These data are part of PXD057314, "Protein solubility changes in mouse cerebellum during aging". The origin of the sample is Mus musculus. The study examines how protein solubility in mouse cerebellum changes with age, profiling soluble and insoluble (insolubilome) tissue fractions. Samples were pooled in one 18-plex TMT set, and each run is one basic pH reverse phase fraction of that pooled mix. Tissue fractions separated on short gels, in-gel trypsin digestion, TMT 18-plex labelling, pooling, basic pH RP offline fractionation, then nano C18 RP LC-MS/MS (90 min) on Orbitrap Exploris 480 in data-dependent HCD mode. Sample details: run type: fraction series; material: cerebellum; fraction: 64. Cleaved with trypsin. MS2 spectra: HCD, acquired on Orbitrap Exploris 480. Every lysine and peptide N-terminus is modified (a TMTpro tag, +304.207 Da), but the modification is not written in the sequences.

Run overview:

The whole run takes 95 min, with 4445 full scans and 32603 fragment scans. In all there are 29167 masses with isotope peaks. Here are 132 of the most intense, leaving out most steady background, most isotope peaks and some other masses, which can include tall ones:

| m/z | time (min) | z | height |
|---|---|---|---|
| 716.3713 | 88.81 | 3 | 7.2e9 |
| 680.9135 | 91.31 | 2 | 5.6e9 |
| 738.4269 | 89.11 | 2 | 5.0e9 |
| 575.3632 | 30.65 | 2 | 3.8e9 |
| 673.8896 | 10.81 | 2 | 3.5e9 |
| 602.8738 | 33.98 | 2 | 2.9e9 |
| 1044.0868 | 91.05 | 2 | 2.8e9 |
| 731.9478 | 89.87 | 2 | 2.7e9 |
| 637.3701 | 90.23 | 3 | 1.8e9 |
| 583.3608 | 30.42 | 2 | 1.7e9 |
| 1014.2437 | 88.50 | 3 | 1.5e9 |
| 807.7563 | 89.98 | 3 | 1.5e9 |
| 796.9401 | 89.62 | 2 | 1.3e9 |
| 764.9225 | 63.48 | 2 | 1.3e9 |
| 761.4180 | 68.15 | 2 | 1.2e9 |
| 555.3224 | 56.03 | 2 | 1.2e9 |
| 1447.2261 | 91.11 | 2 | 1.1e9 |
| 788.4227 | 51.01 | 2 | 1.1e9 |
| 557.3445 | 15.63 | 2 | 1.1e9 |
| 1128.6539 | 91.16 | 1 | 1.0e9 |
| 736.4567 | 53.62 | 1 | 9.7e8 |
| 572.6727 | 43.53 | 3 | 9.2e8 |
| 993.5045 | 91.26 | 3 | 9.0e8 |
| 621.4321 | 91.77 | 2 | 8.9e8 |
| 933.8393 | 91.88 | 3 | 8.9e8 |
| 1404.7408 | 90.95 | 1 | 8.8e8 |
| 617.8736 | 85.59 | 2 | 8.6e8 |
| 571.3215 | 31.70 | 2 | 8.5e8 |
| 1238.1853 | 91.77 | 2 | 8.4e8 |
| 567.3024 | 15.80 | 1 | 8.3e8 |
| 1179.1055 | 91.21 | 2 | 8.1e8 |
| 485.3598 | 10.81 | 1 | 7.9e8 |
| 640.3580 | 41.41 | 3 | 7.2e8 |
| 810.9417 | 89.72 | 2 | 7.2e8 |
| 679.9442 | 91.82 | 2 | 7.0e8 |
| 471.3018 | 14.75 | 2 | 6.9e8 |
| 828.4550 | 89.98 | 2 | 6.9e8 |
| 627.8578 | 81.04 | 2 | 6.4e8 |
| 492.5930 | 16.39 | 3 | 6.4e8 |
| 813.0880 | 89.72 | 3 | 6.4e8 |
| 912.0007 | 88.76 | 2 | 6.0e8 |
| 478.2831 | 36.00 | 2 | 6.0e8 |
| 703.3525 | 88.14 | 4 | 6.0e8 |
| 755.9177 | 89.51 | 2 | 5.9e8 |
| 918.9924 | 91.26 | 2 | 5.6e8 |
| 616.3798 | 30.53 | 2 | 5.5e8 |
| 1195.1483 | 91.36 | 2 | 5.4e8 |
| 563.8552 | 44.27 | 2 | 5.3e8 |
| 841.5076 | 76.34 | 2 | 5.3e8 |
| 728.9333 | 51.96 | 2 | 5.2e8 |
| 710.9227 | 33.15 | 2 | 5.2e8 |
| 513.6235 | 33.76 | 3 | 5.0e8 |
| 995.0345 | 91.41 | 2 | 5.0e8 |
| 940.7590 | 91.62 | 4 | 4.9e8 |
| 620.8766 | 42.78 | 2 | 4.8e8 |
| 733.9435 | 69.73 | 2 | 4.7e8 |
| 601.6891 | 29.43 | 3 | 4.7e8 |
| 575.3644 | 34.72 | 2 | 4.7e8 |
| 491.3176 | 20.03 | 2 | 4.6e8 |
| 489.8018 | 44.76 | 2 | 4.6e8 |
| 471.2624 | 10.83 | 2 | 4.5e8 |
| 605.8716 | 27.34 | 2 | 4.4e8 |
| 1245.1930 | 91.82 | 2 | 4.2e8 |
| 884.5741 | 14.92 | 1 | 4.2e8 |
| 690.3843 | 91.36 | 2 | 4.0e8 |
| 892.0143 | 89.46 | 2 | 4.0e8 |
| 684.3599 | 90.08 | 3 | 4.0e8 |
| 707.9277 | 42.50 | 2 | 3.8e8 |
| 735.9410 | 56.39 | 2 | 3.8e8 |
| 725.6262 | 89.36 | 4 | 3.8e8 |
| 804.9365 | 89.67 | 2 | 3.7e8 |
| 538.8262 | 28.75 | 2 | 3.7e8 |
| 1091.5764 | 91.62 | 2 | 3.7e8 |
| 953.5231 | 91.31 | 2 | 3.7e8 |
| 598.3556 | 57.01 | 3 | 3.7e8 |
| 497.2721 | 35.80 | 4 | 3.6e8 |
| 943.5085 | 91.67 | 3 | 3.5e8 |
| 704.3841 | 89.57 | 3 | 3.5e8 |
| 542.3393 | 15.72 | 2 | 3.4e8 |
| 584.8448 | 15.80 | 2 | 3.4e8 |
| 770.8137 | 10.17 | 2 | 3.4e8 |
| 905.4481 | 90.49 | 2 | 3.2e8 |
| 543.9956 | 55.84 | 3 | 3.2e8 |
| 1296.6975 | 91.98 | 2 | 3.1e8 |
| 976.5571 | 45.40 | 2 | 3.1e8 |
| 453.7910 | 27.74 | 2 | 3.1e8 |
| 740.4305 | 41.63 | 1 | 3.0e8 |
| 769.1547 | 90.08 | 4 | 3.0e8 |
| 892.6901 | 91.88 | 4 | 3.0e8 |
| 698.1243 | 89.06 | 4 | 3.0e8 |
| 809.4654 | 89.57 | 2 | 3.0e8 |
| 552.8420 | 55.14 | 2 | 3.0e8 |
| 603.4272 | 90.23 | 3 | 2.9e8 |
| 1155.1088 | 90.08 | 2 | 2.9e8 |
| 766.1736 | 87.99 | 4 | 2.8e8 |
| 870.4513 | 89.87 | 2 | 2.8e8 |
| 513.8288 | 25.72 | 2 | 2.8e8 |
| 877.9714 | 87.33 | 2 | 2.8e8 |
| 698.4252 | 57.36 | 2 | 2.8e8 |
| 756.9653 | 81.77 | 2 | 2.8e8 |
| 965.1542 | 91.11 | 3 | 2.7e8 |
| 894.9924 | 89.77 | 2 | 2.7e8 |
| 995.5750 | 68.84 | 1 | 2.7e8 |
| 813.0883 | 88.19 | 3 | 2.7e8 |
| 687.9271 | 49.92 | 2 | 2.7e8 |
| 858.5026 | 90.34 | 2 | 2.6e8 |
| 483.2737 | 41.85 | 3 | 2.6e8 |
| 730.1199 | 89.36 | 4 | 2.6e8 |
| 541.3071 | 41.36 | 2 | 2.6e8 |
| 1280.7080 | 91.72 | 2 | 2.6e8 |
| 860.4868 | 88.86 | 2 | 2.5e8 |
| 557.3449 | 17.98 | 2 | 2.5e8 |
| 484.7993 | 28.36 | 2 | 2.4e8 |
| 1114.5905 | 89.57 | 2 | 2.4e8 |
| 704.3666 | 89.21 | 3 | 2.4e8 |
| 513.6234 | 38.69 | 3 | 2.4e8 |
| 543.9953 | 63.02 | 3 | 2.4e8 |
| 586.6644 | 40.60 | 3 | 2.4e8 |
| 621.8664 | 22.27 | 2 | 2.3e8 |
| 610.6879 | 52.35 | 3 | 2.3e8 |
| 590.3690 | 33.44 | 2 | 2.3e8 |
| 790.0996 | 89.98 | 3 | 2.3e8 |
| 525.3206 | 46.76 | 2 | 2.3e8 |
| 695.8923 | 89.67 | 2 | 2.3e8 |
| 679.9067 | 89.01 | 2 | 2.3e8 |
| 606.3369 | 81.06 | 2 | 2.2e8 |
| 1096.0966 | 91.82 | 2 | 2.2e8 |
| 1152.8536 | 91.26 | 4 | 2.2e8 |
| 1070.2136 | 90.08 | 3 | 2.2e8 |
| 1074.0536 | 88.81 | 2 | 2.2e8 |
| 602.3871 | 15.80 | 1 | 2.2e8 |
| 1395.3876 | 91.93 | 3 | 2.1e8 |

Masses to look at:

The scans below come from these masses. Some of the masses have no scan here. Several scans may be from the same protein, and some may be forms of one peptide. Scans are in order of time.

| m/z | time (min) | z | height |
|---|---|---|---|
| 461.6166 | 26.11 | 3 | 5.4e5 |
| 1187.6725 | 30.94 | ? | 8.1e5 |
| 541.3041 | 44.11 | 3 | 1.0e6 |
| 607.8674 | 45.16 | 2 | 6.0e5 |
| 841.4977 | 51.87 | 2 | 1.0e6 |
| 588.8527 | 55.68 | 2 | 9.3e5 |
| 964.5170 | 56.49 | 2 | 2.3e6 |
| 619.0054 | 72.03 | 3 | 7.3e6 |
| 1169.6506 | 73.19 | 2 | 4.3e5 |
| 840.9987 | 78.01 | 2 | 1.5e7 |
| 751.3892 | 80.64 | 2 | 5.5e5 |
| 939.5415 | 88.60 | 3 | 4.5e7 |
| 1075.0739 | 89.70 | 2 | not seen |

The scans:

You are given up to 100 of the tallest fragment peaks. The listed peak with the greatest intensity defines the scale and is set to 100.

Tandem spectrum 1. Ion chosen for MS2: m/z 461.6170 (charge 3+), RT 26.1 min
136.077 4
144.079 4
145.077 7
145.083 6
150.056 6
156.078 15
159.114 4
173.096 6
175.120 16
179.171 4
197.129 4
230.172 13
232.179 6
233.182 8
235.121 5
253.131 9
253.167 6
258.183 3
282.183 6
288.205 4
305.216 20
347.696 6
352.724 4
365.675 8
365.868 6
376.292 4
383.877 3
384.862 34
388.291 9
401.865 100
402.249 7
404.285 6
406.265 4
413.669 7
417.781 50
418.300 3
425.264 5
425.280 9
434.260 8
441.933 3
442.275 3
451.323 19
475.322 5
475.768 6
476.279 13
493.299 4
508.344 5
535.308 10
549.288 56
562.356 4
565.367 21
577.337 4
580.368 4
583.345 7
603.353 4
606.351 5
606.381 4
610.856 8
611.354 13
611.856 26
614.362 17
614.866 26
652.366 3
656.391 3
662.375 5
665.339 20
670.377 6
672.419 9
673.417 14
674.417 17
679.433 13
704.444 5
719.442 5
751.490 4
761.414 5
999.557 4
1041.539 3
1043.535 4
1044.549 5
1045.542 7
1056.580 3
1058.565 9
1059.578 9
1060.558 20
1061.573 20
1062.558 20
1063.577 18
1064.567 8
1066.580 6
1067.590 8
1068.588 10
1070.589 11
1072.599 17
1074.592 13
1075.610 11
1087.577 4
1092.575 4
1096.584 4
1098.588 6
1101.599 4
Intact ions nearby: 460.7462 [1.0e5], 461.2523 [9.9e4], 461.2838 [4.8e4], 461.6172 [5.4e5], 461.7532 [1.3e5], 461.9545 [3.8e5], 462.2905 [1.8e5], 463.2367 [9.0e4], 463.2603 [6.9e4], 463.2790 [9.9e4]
What it could be:
1. EDLRGGK - 98%
From: Dual specificity testis-specific protein kinase 1 (Tesk1, O70146)
Peak annotations:
549.288 b2
417.781 y5 2+
565.367 y3
305.216 whole tag
451.323 y1
434.260 b1
662.375 b3
508.344 y2
704.444 y4-NH3
352.724 y4-NH3 2+
406.265 a1

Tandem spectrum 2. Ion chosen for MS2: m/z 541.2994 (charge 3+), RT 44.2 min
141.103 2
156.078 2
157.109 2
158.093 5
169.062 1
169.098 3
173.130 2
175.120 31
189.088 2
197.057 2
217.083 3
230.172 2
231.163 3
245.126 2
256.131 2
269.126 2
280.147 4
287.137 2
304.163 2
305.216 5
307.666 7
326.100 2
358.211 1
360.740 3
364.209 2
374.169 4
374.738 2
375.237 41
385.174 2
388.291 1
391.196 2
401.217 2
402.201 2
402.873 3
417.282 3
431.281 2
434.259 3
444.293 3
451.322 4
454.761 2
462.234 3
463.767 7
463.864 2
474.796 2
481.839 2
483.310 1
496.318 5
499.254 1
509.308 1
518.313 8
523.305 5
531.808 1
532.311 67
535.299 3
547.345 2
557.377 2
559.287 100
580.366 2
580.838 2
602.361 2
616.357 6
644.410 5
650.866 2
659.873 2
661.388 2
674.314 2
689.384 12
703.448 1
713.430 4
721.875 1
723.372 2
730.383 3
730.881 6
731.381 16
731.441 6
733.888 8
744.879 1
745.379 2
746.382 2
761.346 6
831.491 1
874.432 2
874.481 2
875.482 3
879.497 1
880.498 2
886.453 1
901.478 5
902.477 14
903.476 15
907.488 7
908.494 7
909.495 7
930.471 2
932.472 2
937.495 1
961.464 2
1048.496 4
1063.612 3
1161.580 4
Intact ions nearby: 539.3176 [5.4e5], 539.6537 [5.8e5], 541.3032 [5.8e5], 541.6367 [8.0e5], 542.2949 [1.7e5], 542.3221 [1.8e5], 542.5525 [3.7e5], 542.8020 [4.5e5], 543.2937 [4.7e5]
What it could be:
1. RLSSLSDPASER - 90%
From: Isoform 2 of Sorbin and SH3 domain-containing protein 1 (Sorbs1, Q62417-2) (or a close relative)
Peak annotations:
559.287 y5
532.311 b7 2+
175.120 y1
761.346 y7
616.357 b9 2+
731.441 b4-NH3
158.093 y1-NH3
644.410 b3-NH3
523.305 b7-H2O 2+
305.216 whole tag
280.147 y5 2+
1161.580 y11
374.169 y3-NH3
1048.496 y10
231.163 b1 2+
462.234 y4
169.098 PA internal
1063.612 b7
217.083 SE internal
535.299 p-H2O 3+
650.866 b10-H2O 2+
474.796 b6 2+
961.464 y9
557.377 b2-NH3
256.131 PAS internal
659.873 b10 2+
580.838 b8 2+
385.174 PASE internal
304.163 y2
374.738 b4 2+
674.314 y6
141.103 PA-CO internal
874.432 y8
287.137 y2-NH3
391.196 y3
189.088 SE-CO internal
157.109 y1-H2O
431.281 b5 2+

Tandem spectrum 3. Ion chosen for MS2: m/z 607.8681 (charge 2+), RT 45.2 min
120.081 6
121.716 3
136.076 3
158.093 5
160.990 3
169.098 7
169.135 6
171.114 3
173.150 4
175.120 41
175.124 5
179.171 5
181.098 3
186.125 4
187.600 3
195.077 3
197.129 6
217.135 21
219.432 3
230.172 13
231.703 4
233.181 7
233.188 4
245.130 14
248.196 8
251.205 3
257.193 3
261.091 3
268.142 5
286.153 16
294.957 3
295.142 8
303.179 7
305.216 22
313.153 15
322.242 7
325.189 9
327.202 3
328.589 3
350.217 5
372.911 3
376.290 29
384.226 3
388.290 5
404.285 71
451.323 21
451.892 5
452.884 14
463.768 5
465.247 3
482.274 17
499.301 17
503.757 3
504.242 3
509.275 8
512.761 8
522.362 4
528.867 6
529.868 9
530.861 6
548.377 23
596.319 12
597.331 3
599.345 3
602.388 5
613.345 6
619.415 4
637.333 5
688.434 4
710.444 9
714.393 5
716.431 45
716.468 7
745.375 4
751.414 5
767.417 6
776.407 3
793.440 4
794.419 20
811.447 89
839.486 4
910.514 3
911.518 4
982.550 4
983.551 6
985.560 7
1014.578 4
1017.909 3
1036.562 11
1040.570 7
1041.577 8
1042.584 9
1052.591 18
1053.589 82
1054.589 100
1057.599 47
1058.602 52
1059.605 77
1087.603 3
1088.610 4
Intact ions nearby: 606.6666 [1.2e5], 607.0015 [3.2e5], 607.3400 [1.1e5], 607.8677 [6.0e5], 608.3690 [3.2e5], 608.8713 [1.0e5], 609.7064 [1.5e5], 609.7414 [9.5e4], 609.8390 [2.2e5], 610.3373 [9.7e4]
What it could be:
1. VPTNPVQR - 99%
From: Pseudouridylate synthase RPUSD4, mitochondrial (Rpusd4, Q9CWX4)
Peak annotations:
811.447 y7
404.285 b1
716.431 b4
175.120 y1
376.290 a1
305.216 whole tag
794.419 y7-NH3
499.301 y4
482.274 y4-NH3
286.153 y2-NH3
313.153 PTN internal
596.319 y5-NH3
325.189 PVQ internal
509.275 PTNPV internal
295.142 PTN-H2O internal
303.179 y2
613.345 y5
637.333 PTNPVQ internal
602.388 b3
714.393 y6
158.093 y1-NH3
793.440 y7-H2O
688.434 a4

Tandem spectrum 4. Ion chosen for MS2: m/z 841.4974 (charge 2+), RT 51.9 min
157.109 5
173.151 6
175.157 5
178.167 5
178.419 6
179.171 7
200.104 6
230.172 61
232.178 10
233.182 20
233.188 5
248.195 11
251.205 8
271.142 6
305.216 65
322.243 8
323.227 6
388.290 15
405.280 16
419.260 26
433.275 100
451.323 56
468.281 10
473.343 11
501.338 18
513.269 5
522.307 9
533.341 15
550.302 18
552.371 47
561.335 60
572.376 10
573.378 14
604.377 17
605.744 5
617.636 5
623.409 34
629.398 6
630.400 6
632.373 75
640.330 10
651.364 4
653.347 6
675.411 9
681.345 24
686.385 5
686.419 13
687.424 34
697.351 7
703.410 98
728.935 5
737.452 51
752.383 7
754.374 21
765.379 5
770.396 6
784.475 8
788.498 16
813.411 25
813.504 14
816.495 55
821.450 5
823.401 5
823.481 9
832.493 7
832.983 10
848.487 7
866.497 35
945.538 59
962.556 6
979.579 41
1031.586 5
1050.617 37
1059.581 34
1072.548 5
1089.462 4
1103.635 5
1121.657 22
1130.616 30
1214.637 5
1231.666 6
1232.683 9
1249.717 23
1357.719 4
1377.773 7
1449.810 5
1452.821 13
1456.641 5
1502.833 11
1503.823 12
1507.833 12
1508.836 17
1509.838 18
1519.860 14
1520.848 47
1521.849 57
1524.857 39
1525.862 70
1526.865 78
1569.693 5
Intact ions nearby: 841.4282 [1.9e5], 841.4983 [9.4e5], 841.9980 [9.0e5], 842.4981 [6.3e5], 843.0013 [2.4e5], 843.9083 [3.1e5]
What it could be:
1. QQAALENATK - 99%
From: Exosome complex component 10 (Exosc10, P56960)
Peak annotations:
433.275 b1
703.410 b4
632.373 b3
305.216 whole tag
561.335 b2
945.538 b6
451.323 y1
816.495 b5
737.452 y4
552.371 y2
979.579 y6
1050.617 y7
866.497 y5
1059.581 b7
623.409 y3
1130.616 b8
1249.717 y9
1121.657 y8
604.377 a3
788.498 a5
405.280 a1
533.341 a2
832.983 p-NH3 2+
1232.683 y9-NH3
675.411 a4
848.487 y5-H2O
832.493 p-H2O 2+
962.556 y6-NH3
1231.666 b9
200.104 QA internal
271.142 QAA internal
1214.637 b9-NH3
1031.586 a7
1103.635 y8-H2O
686.385 b4-NH3

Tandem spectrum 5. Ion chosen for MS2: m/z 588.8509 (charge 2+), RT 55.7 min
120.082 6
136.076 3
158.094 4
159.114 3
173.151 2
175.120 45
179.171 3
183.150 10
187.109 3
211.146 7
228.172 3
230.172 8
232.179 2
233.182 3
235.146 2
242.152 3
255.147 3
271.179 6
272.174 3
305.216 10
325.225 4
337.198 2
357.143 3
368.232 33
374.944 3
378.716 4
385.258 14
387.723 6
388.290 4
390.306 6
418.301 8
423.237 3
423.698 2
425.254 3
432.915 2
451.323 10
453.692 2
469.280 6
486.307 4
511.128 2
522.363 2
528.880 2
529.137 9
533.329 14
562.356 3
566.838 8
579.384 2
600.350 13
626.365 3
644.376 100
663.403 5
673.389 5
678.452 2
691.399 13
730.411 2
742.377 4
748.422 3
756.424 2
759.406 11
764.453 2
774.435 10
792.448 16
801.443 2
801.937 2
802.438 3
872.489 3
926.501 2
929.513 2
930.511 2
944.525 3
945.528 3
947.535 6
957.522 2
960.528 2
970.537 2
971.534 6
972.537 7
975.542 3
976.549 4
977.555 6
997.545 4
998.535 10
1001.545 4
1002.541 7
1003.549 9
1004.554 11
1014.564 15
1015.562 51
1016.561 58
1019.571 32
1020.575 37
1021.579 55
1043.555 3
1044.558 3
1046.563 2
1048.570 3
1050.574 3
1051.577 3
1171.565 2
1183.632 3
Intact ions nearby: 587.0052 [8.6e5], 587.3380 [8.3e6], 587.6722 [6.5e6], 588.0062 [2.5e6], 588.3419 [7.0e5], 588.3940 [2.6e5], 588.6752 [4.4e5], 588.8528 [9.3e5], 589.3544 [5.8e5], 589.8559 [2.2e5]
What it could be:
1. LDGTTPIR - 65%
From: Ubiquitin carboxyl-terminal hydrolase 32 (Usp32, F8VPZ3), if the peptide is right
Peak annotations:
644.376 y6
175.120 y1
368.232 y3-NH3
792.448 b5
385.258 y3
533.329 b2
691.399 b4
759.406 y7
305.216 whole tag
774.435 b5-H2O
418.301 b1
271.179 y2-NH3
390.306 a1
469.280 y4-NH3
663.403 a4
673.389 b4-H2O
486.307 y4
742.377 y7-NH3
158.094 y1-NH3
626.365 y6-H2O
562.356 a3
764.453 a5
235.146 y4-NH3 2+

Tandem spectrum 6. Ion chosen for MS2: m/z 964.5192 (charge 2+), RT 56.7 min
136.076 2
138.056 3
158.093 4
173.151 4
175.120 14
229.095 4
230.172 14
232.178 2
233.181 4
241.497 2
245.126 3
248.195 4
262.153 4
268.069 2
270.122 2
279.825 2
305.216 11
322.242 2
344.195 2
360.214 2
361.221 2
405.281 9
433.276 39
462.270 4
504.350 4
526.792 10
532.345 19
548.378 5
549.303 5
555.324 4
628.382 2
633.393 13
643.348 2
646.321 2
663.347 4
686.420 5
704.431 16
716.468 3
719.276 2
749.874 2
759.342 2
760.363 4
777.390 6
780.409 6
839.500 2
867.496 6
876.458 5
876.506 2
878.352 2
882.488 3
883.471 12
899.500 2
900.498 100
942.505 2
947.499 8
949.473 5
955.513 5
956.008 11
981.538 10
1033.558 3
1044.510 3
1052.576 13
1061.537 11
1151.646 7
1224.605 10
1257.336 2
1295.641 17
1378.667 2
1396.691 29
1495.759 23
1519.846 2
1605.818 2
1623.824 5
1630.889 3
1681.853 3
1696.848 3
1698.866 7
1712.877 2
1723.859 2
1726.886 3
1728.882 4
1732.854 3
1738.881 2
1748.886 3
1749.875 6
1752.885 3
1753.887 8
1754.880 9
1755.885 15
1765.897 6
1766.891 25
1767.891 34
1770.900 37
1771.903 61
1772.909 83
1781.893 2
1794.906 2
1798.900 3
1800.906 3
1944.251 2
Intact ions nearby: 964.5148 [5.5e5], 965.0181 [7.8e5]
What it could be:
1. QVTAYNAVNNSTVSR - 99%
From: Plexin-A4 (Plxna4, Q80UG2)
Peak annotations:
433.276 b1
1396.691 y13
1495.759 y14
532.345 b2
1295.641 y12
704.431 b4
175.120 y1
633.393 b3
1052.576 b7
956.008 p-NH3 2+
1061.537 y10
305.216 whole tag
1224.605 y11
981.538 b6
405.281 a1
947.499 y9
1151.646 b8
867.496 b5
777.390 y7
549.303 y5
686.420 b4-H2O
876.458 y8
955.513 p-H2O 2+
504.350 a2
663.347 y6
760.363 y7-NH3
158.093 y1-NH3
262.153 y2
462.270 y4
1044.510 y10-NH3
245.126 y2-NH3
344.195 y3-NH3
136.076 imm(Y)
839.500 a5
361.221 y3
646.321 y6-NH3

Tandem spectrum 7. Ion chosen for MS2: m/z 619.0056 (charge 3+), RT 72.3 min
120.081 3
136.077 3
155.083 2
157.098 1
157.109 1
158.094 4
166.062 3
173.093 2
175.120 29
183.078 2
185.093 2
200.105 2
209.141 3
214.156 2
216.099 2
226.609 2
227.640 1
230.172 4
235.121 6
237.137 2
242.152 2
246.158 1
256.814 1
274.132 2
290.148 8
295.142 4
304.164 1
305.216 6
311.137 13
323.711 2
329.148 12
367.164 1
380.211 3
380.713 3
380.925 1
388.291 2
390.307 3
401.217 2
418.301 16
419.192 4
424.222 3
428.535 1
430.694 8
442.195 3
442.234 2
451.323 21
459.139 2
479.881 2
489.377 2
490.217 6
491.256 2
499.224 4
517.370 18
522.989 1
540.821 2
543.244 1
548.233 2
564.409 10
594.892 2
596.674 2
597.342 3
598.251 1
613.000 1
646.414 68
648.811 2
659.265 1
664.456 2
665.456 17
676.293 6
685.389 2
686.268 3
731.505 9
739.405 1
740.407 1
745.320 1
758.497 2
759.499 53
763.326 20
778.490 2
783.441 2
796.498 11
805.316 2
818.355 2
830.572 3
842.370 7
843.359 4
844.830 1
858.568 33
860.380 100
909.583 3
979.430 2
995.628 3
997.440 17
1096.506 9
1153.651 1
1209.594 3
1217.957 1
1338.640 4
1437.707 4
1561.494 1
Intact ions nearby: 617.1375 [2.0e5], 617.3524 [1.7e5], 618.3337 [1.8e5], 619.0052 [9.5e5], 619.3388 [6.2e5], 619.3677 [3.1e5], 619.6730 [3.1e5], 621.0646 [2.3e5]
What it could be:
1. LVEIVHPSQEEDR - 99%
From: Serine/threonine-protein phosphatase 6 regulatory subunit 3 (Ppp6r3, Q922D4)
Peak annotations:
860.380 y7
646.414 b3
759.499 b4
858.568 b5
175.120 y1
763.326 y6
517.370 b2
997.440 y8
418.301 b1
731.505 a4
1096.506 y9
290.148 y2
430.694 y7 2+
842.370 y7-H2O
676.293 y5
235.121 HP internal
305.216 whole tag
490.217 y8-H2O 2+
499.224 y8 2+
843.359 y7-NH3
419.192 y3
1338.640 y11
158.094 y1-NH3
1437.707 y12
390.307 a1
442.195 PSQE internal
995.628 b6
686.268 PSQEED internal
830.572 a5
1209.594 y10
209.141 VH-CO internal
185.093 PS internal
548.233 y4
979.430 y8-H2O
237.137 VH internal
216.099 SQ internal
783.441 b11 2+
489.377 a2
613.000 p-H2O 3+
745.320 y6-H2O
157.098 PS-CO internal
659.265 y5-NH3
157.109 y1-H2O

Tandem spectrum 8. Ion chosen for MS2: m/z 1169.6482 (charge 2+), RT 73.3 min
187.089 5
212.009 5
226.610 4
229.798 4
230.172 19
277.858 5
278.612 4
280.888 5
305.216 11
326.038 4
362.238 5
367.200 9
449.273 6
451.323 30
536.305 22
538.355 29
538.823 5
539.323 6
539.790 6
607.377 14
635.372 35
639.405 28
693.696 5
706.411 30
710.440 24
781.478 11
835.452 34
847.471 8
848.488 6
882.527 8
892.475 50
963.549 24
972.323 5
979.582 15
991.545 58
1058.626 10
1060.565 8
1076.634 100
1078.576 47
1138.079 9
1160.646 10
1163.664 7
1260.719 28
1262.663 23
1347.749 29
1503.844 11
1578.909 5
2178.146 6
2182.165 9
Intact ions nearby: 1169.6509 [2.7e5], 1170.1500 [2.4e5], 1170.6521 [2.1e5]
What it could be:
1. GSSVAEGVSPSPPTAATSK - 99%
From: Microtubule cross-linking factor 3 (Mtcl3, Q6NZL0)
Peak annotations:
1076.634 y8
991.545 b8
892.475 b7
1078.576 b9
635.372 b4
835.452 b6
451.323 y1
706.411 b5
538.355 y2
1347.749 y11
1260.719 y10
639.405 y3
710.440 y4
963.549 a8
1262.663 b11
536.305 b3
979.582 y7
607.377 a4
781.478 y5
1503.844 y13
305.216 whole tag
1160.646 p-H2O 2+
1058.626 y8-H2O
367.200 PPTA internal
1060.565 b9-H2O
882.527 y6
1163.664 y9
449.273 b2
362.238 b1

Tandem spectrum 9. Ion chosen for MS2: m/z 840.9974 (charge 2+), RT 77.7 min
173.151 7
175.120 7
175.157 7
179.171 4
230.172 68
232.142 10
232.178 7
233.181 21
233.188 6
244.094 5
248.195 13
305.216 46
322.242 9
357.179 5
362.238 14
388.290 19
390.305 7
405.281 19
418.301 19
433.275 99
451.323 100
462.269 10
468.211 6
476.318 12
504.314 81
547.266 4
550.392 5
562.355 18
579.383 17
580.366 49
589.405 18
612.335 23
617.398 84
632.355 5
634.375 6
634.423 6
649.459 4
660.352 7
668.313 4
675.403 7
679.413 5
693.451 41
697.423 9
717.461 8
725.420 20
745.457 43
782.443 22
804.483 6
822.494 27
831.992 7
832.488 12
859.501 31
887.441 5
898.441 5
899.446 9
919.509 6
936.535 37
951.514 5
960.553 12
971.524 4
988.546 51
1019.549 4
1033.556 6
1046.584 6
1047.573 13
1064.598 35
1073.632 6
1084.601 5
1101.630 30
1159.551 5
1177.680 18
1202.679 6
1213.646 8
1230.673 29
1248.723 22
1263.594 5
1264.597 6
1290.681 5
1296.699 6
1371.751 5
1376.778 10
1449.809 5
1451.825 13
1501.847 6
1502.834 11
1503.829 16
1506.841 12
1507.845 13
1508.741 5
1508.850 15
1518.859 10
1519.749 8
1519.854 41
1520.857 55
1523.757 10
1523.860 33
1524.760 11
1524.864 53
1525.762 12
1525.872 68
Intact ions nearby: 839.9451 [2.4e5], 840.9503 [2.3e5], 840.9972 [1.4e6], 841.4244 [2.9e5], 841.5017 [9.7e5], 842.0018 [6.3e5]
What it could be:
1. QALQNELEK - 99%
From: Microtubule cross-linking factor 3 (Mtcl3, Q6NZL0)
Peak annotations:
451.323 y1
433.275 b1
617.398 b3
504.314 b2
988.546 b6
580.366 y2
305.216 whole tag
745.457 b4
693.451 y3
936.535 y5
1064.598 y6
859.501 b5
1101.630 b7
1230.673 b8
822.494 y4
1248.723 y8
405.281 a1
562.355 y2-H2O
1177.680 y7
589.405 a3
1047.573 y6-NH3
832.488 p-NH3 2+
960.553 a6
476.318 a2
717.461 a4
1213.646 b8-NH3
831.992 p-H2O 2+
1073.632 a7
919.509 y5-NH3
804.483 y4-H2O
1046.584 y6-H2O
1202.679 a8
1084.601 b7-NH3
244.094 NE internal
357.179 NEL internal
971.524 b6-NH3

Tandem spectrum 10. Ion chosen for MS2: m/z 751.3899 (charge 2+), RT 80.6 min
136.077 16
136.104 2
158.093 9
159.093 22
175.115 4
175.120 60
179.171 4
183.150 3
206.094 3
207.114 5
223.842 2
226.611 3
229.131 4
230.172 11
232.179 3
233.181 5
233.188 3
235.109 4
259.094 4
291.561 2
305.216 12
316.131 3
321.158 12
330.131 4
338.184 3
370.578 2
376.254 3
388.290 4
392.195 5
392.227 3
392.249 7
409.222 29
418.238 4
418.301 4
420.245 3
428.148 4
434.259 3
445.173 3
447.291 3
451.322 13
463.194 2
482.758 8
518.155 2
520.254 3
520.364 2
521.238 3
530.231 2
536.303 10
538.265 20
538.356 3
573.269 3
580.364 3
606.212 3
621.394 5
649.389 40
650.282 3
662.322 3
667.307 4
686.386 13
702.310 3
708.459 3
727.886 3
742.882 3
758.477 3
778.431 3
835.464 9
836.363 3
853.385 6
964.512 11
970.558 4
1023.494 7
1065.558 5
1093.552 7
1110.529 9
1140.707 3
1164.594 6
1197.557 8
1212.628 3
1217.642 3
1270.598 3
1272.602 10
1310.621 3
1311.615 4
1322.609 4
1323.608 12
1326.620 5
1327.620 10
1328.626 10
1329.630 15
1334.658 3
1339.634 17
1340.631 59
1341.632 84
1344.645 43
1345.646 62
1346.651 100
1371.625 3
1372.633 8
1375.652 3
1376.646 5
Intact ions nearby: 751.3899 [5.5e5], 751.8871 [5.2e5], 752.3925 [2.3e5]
What it could be:
1. SSGLWEEAYR - 99%
From: Intraflagellar transport protein 172 homolog (Ift172, Q6VH22)
Peak annotations:
175.120 y1
649.389 b4
409.222 y3
159.093 imm(W)
538.265 y4
136.077 imm(Y)
321.158 y2-NH3
305.216 whole tag
964.512 b6
536.303 b3
835.464 b5
1110.529 y9
158.093 y1-NH3
1023.494 y8
392.249 b1
1093.552 b7
853.385 y6
1164.594 b8
392.195 y3-NH3
1065.558 a7
621.394 a4
330.131 EEA internal
667.307 y5
520.254 y4-H2O
521.238 y4-NH3
445.173 WEE internal
338.184 y2
650.282 y5-NH3
836.363 y6-NH3
742.882 p-NH3 2+

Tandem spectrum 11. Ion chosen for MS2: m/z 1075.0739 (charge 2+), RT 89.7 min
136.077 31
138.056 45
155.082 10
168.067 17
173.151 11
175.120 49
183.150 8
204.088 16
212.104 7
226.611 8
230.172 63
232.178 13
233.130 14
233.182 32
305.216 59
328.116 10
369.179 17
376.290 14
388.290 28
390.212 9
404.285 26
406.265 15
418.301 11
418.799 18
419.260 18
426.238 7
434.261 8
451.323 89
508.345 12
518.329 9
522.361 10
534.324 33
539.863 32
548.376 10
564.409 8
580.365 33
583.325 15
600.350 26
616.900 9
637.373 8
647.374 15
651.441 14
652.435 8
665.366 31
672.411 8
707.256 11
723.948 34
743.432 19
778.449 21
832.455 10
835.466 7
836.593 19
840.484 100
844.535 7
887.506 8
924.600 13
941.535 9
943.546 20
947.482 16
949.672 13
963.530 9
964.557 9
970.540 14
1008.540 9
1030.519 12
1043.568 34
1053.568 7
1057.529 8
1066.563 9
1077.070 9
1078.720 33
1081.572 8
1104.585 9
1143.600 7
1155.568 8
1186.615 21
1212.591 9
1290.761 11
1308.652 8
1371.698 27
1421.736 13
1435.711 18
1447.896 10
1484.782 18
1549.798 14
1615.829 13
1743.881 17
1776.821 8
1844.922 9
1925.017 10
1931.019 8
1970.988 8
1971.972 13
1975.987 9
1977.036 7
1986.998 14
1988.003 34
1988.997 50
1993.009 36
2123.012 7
What it could be:
1. TGAMLGQSEELQPLSQR - 99%
From: MKIAA1065 protein (Epn2, Q69ZS5)
Peak annotations:
305.216 whole tag
175.120 y1
534.324 b3
665.366 b4
1371.698 y12
600.350 y5
1186.615 y10
778.449 b5
1484.782 y13
1743.881 y16
583.325 y5-NH3
406.265 b1
1549.798 b12
970.540 y8
1421.736 b11
1615.829 y14
963.530 b7
390.212 y3
1066.563 p-NH3 2+
1081.572 y9-H2O
1308.652 b10
637.373 a4
835.466 b6
426.238 QPLS internal

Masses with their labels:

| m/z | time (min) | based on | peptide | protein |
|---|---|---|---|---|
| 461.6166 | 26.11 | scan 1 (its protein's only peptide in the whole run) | EDLRGGK | Tesk1 (rests on one peptide) |
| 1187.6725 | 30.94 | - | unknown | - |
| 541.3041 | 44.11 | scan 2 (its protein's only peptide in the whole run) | RLSSLSDPASER | Sorbs1 (or a close relative) (rests on one peptide) |
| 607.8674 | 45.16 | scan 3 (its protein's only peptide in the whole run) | VPTNPVQR | Rpusd4 (rests on one peptide) |
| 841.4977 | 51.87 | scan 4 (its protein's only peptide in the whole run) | QQAALENATK | Exosc10 (rests on one peptide) |
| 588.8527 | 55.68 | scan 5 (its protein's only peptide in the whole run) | LDGTTPIR (uncertain) | Usp32, if the peptide is right (rests on one peptide) |
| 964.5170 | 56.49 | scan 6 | QVTAYNAVNNSTVSR | Plxna4 |
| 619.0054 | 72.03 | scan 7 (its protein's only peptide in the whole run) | LVEIVHPSQEEDR | Ppp6r3 (rests on one peptide) |
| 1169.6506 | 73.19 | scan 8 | GSSVAEGVSPSPPTAATSK | Mtcl3 |
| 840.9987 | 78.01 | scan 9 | QALQNELEK | Mtcl3 |
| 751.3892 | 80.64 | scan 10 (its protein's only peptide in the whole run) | SSGLWEEAYR | Ift172 (rests on one peptide) |
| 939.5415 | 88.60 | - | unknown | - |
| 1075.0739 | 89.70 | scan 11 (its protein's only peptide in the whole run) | TGAMLGQSEELQPLSQR | Epn2 (rests on one peptide) |

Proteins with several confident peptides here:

- Scans 8 and 9: 2 peptides of Microtubule cross-linking factor 3 (Mtcl3, Q6NZL0). These scans cover residues 206-224 and 482-490 of its 945 residues.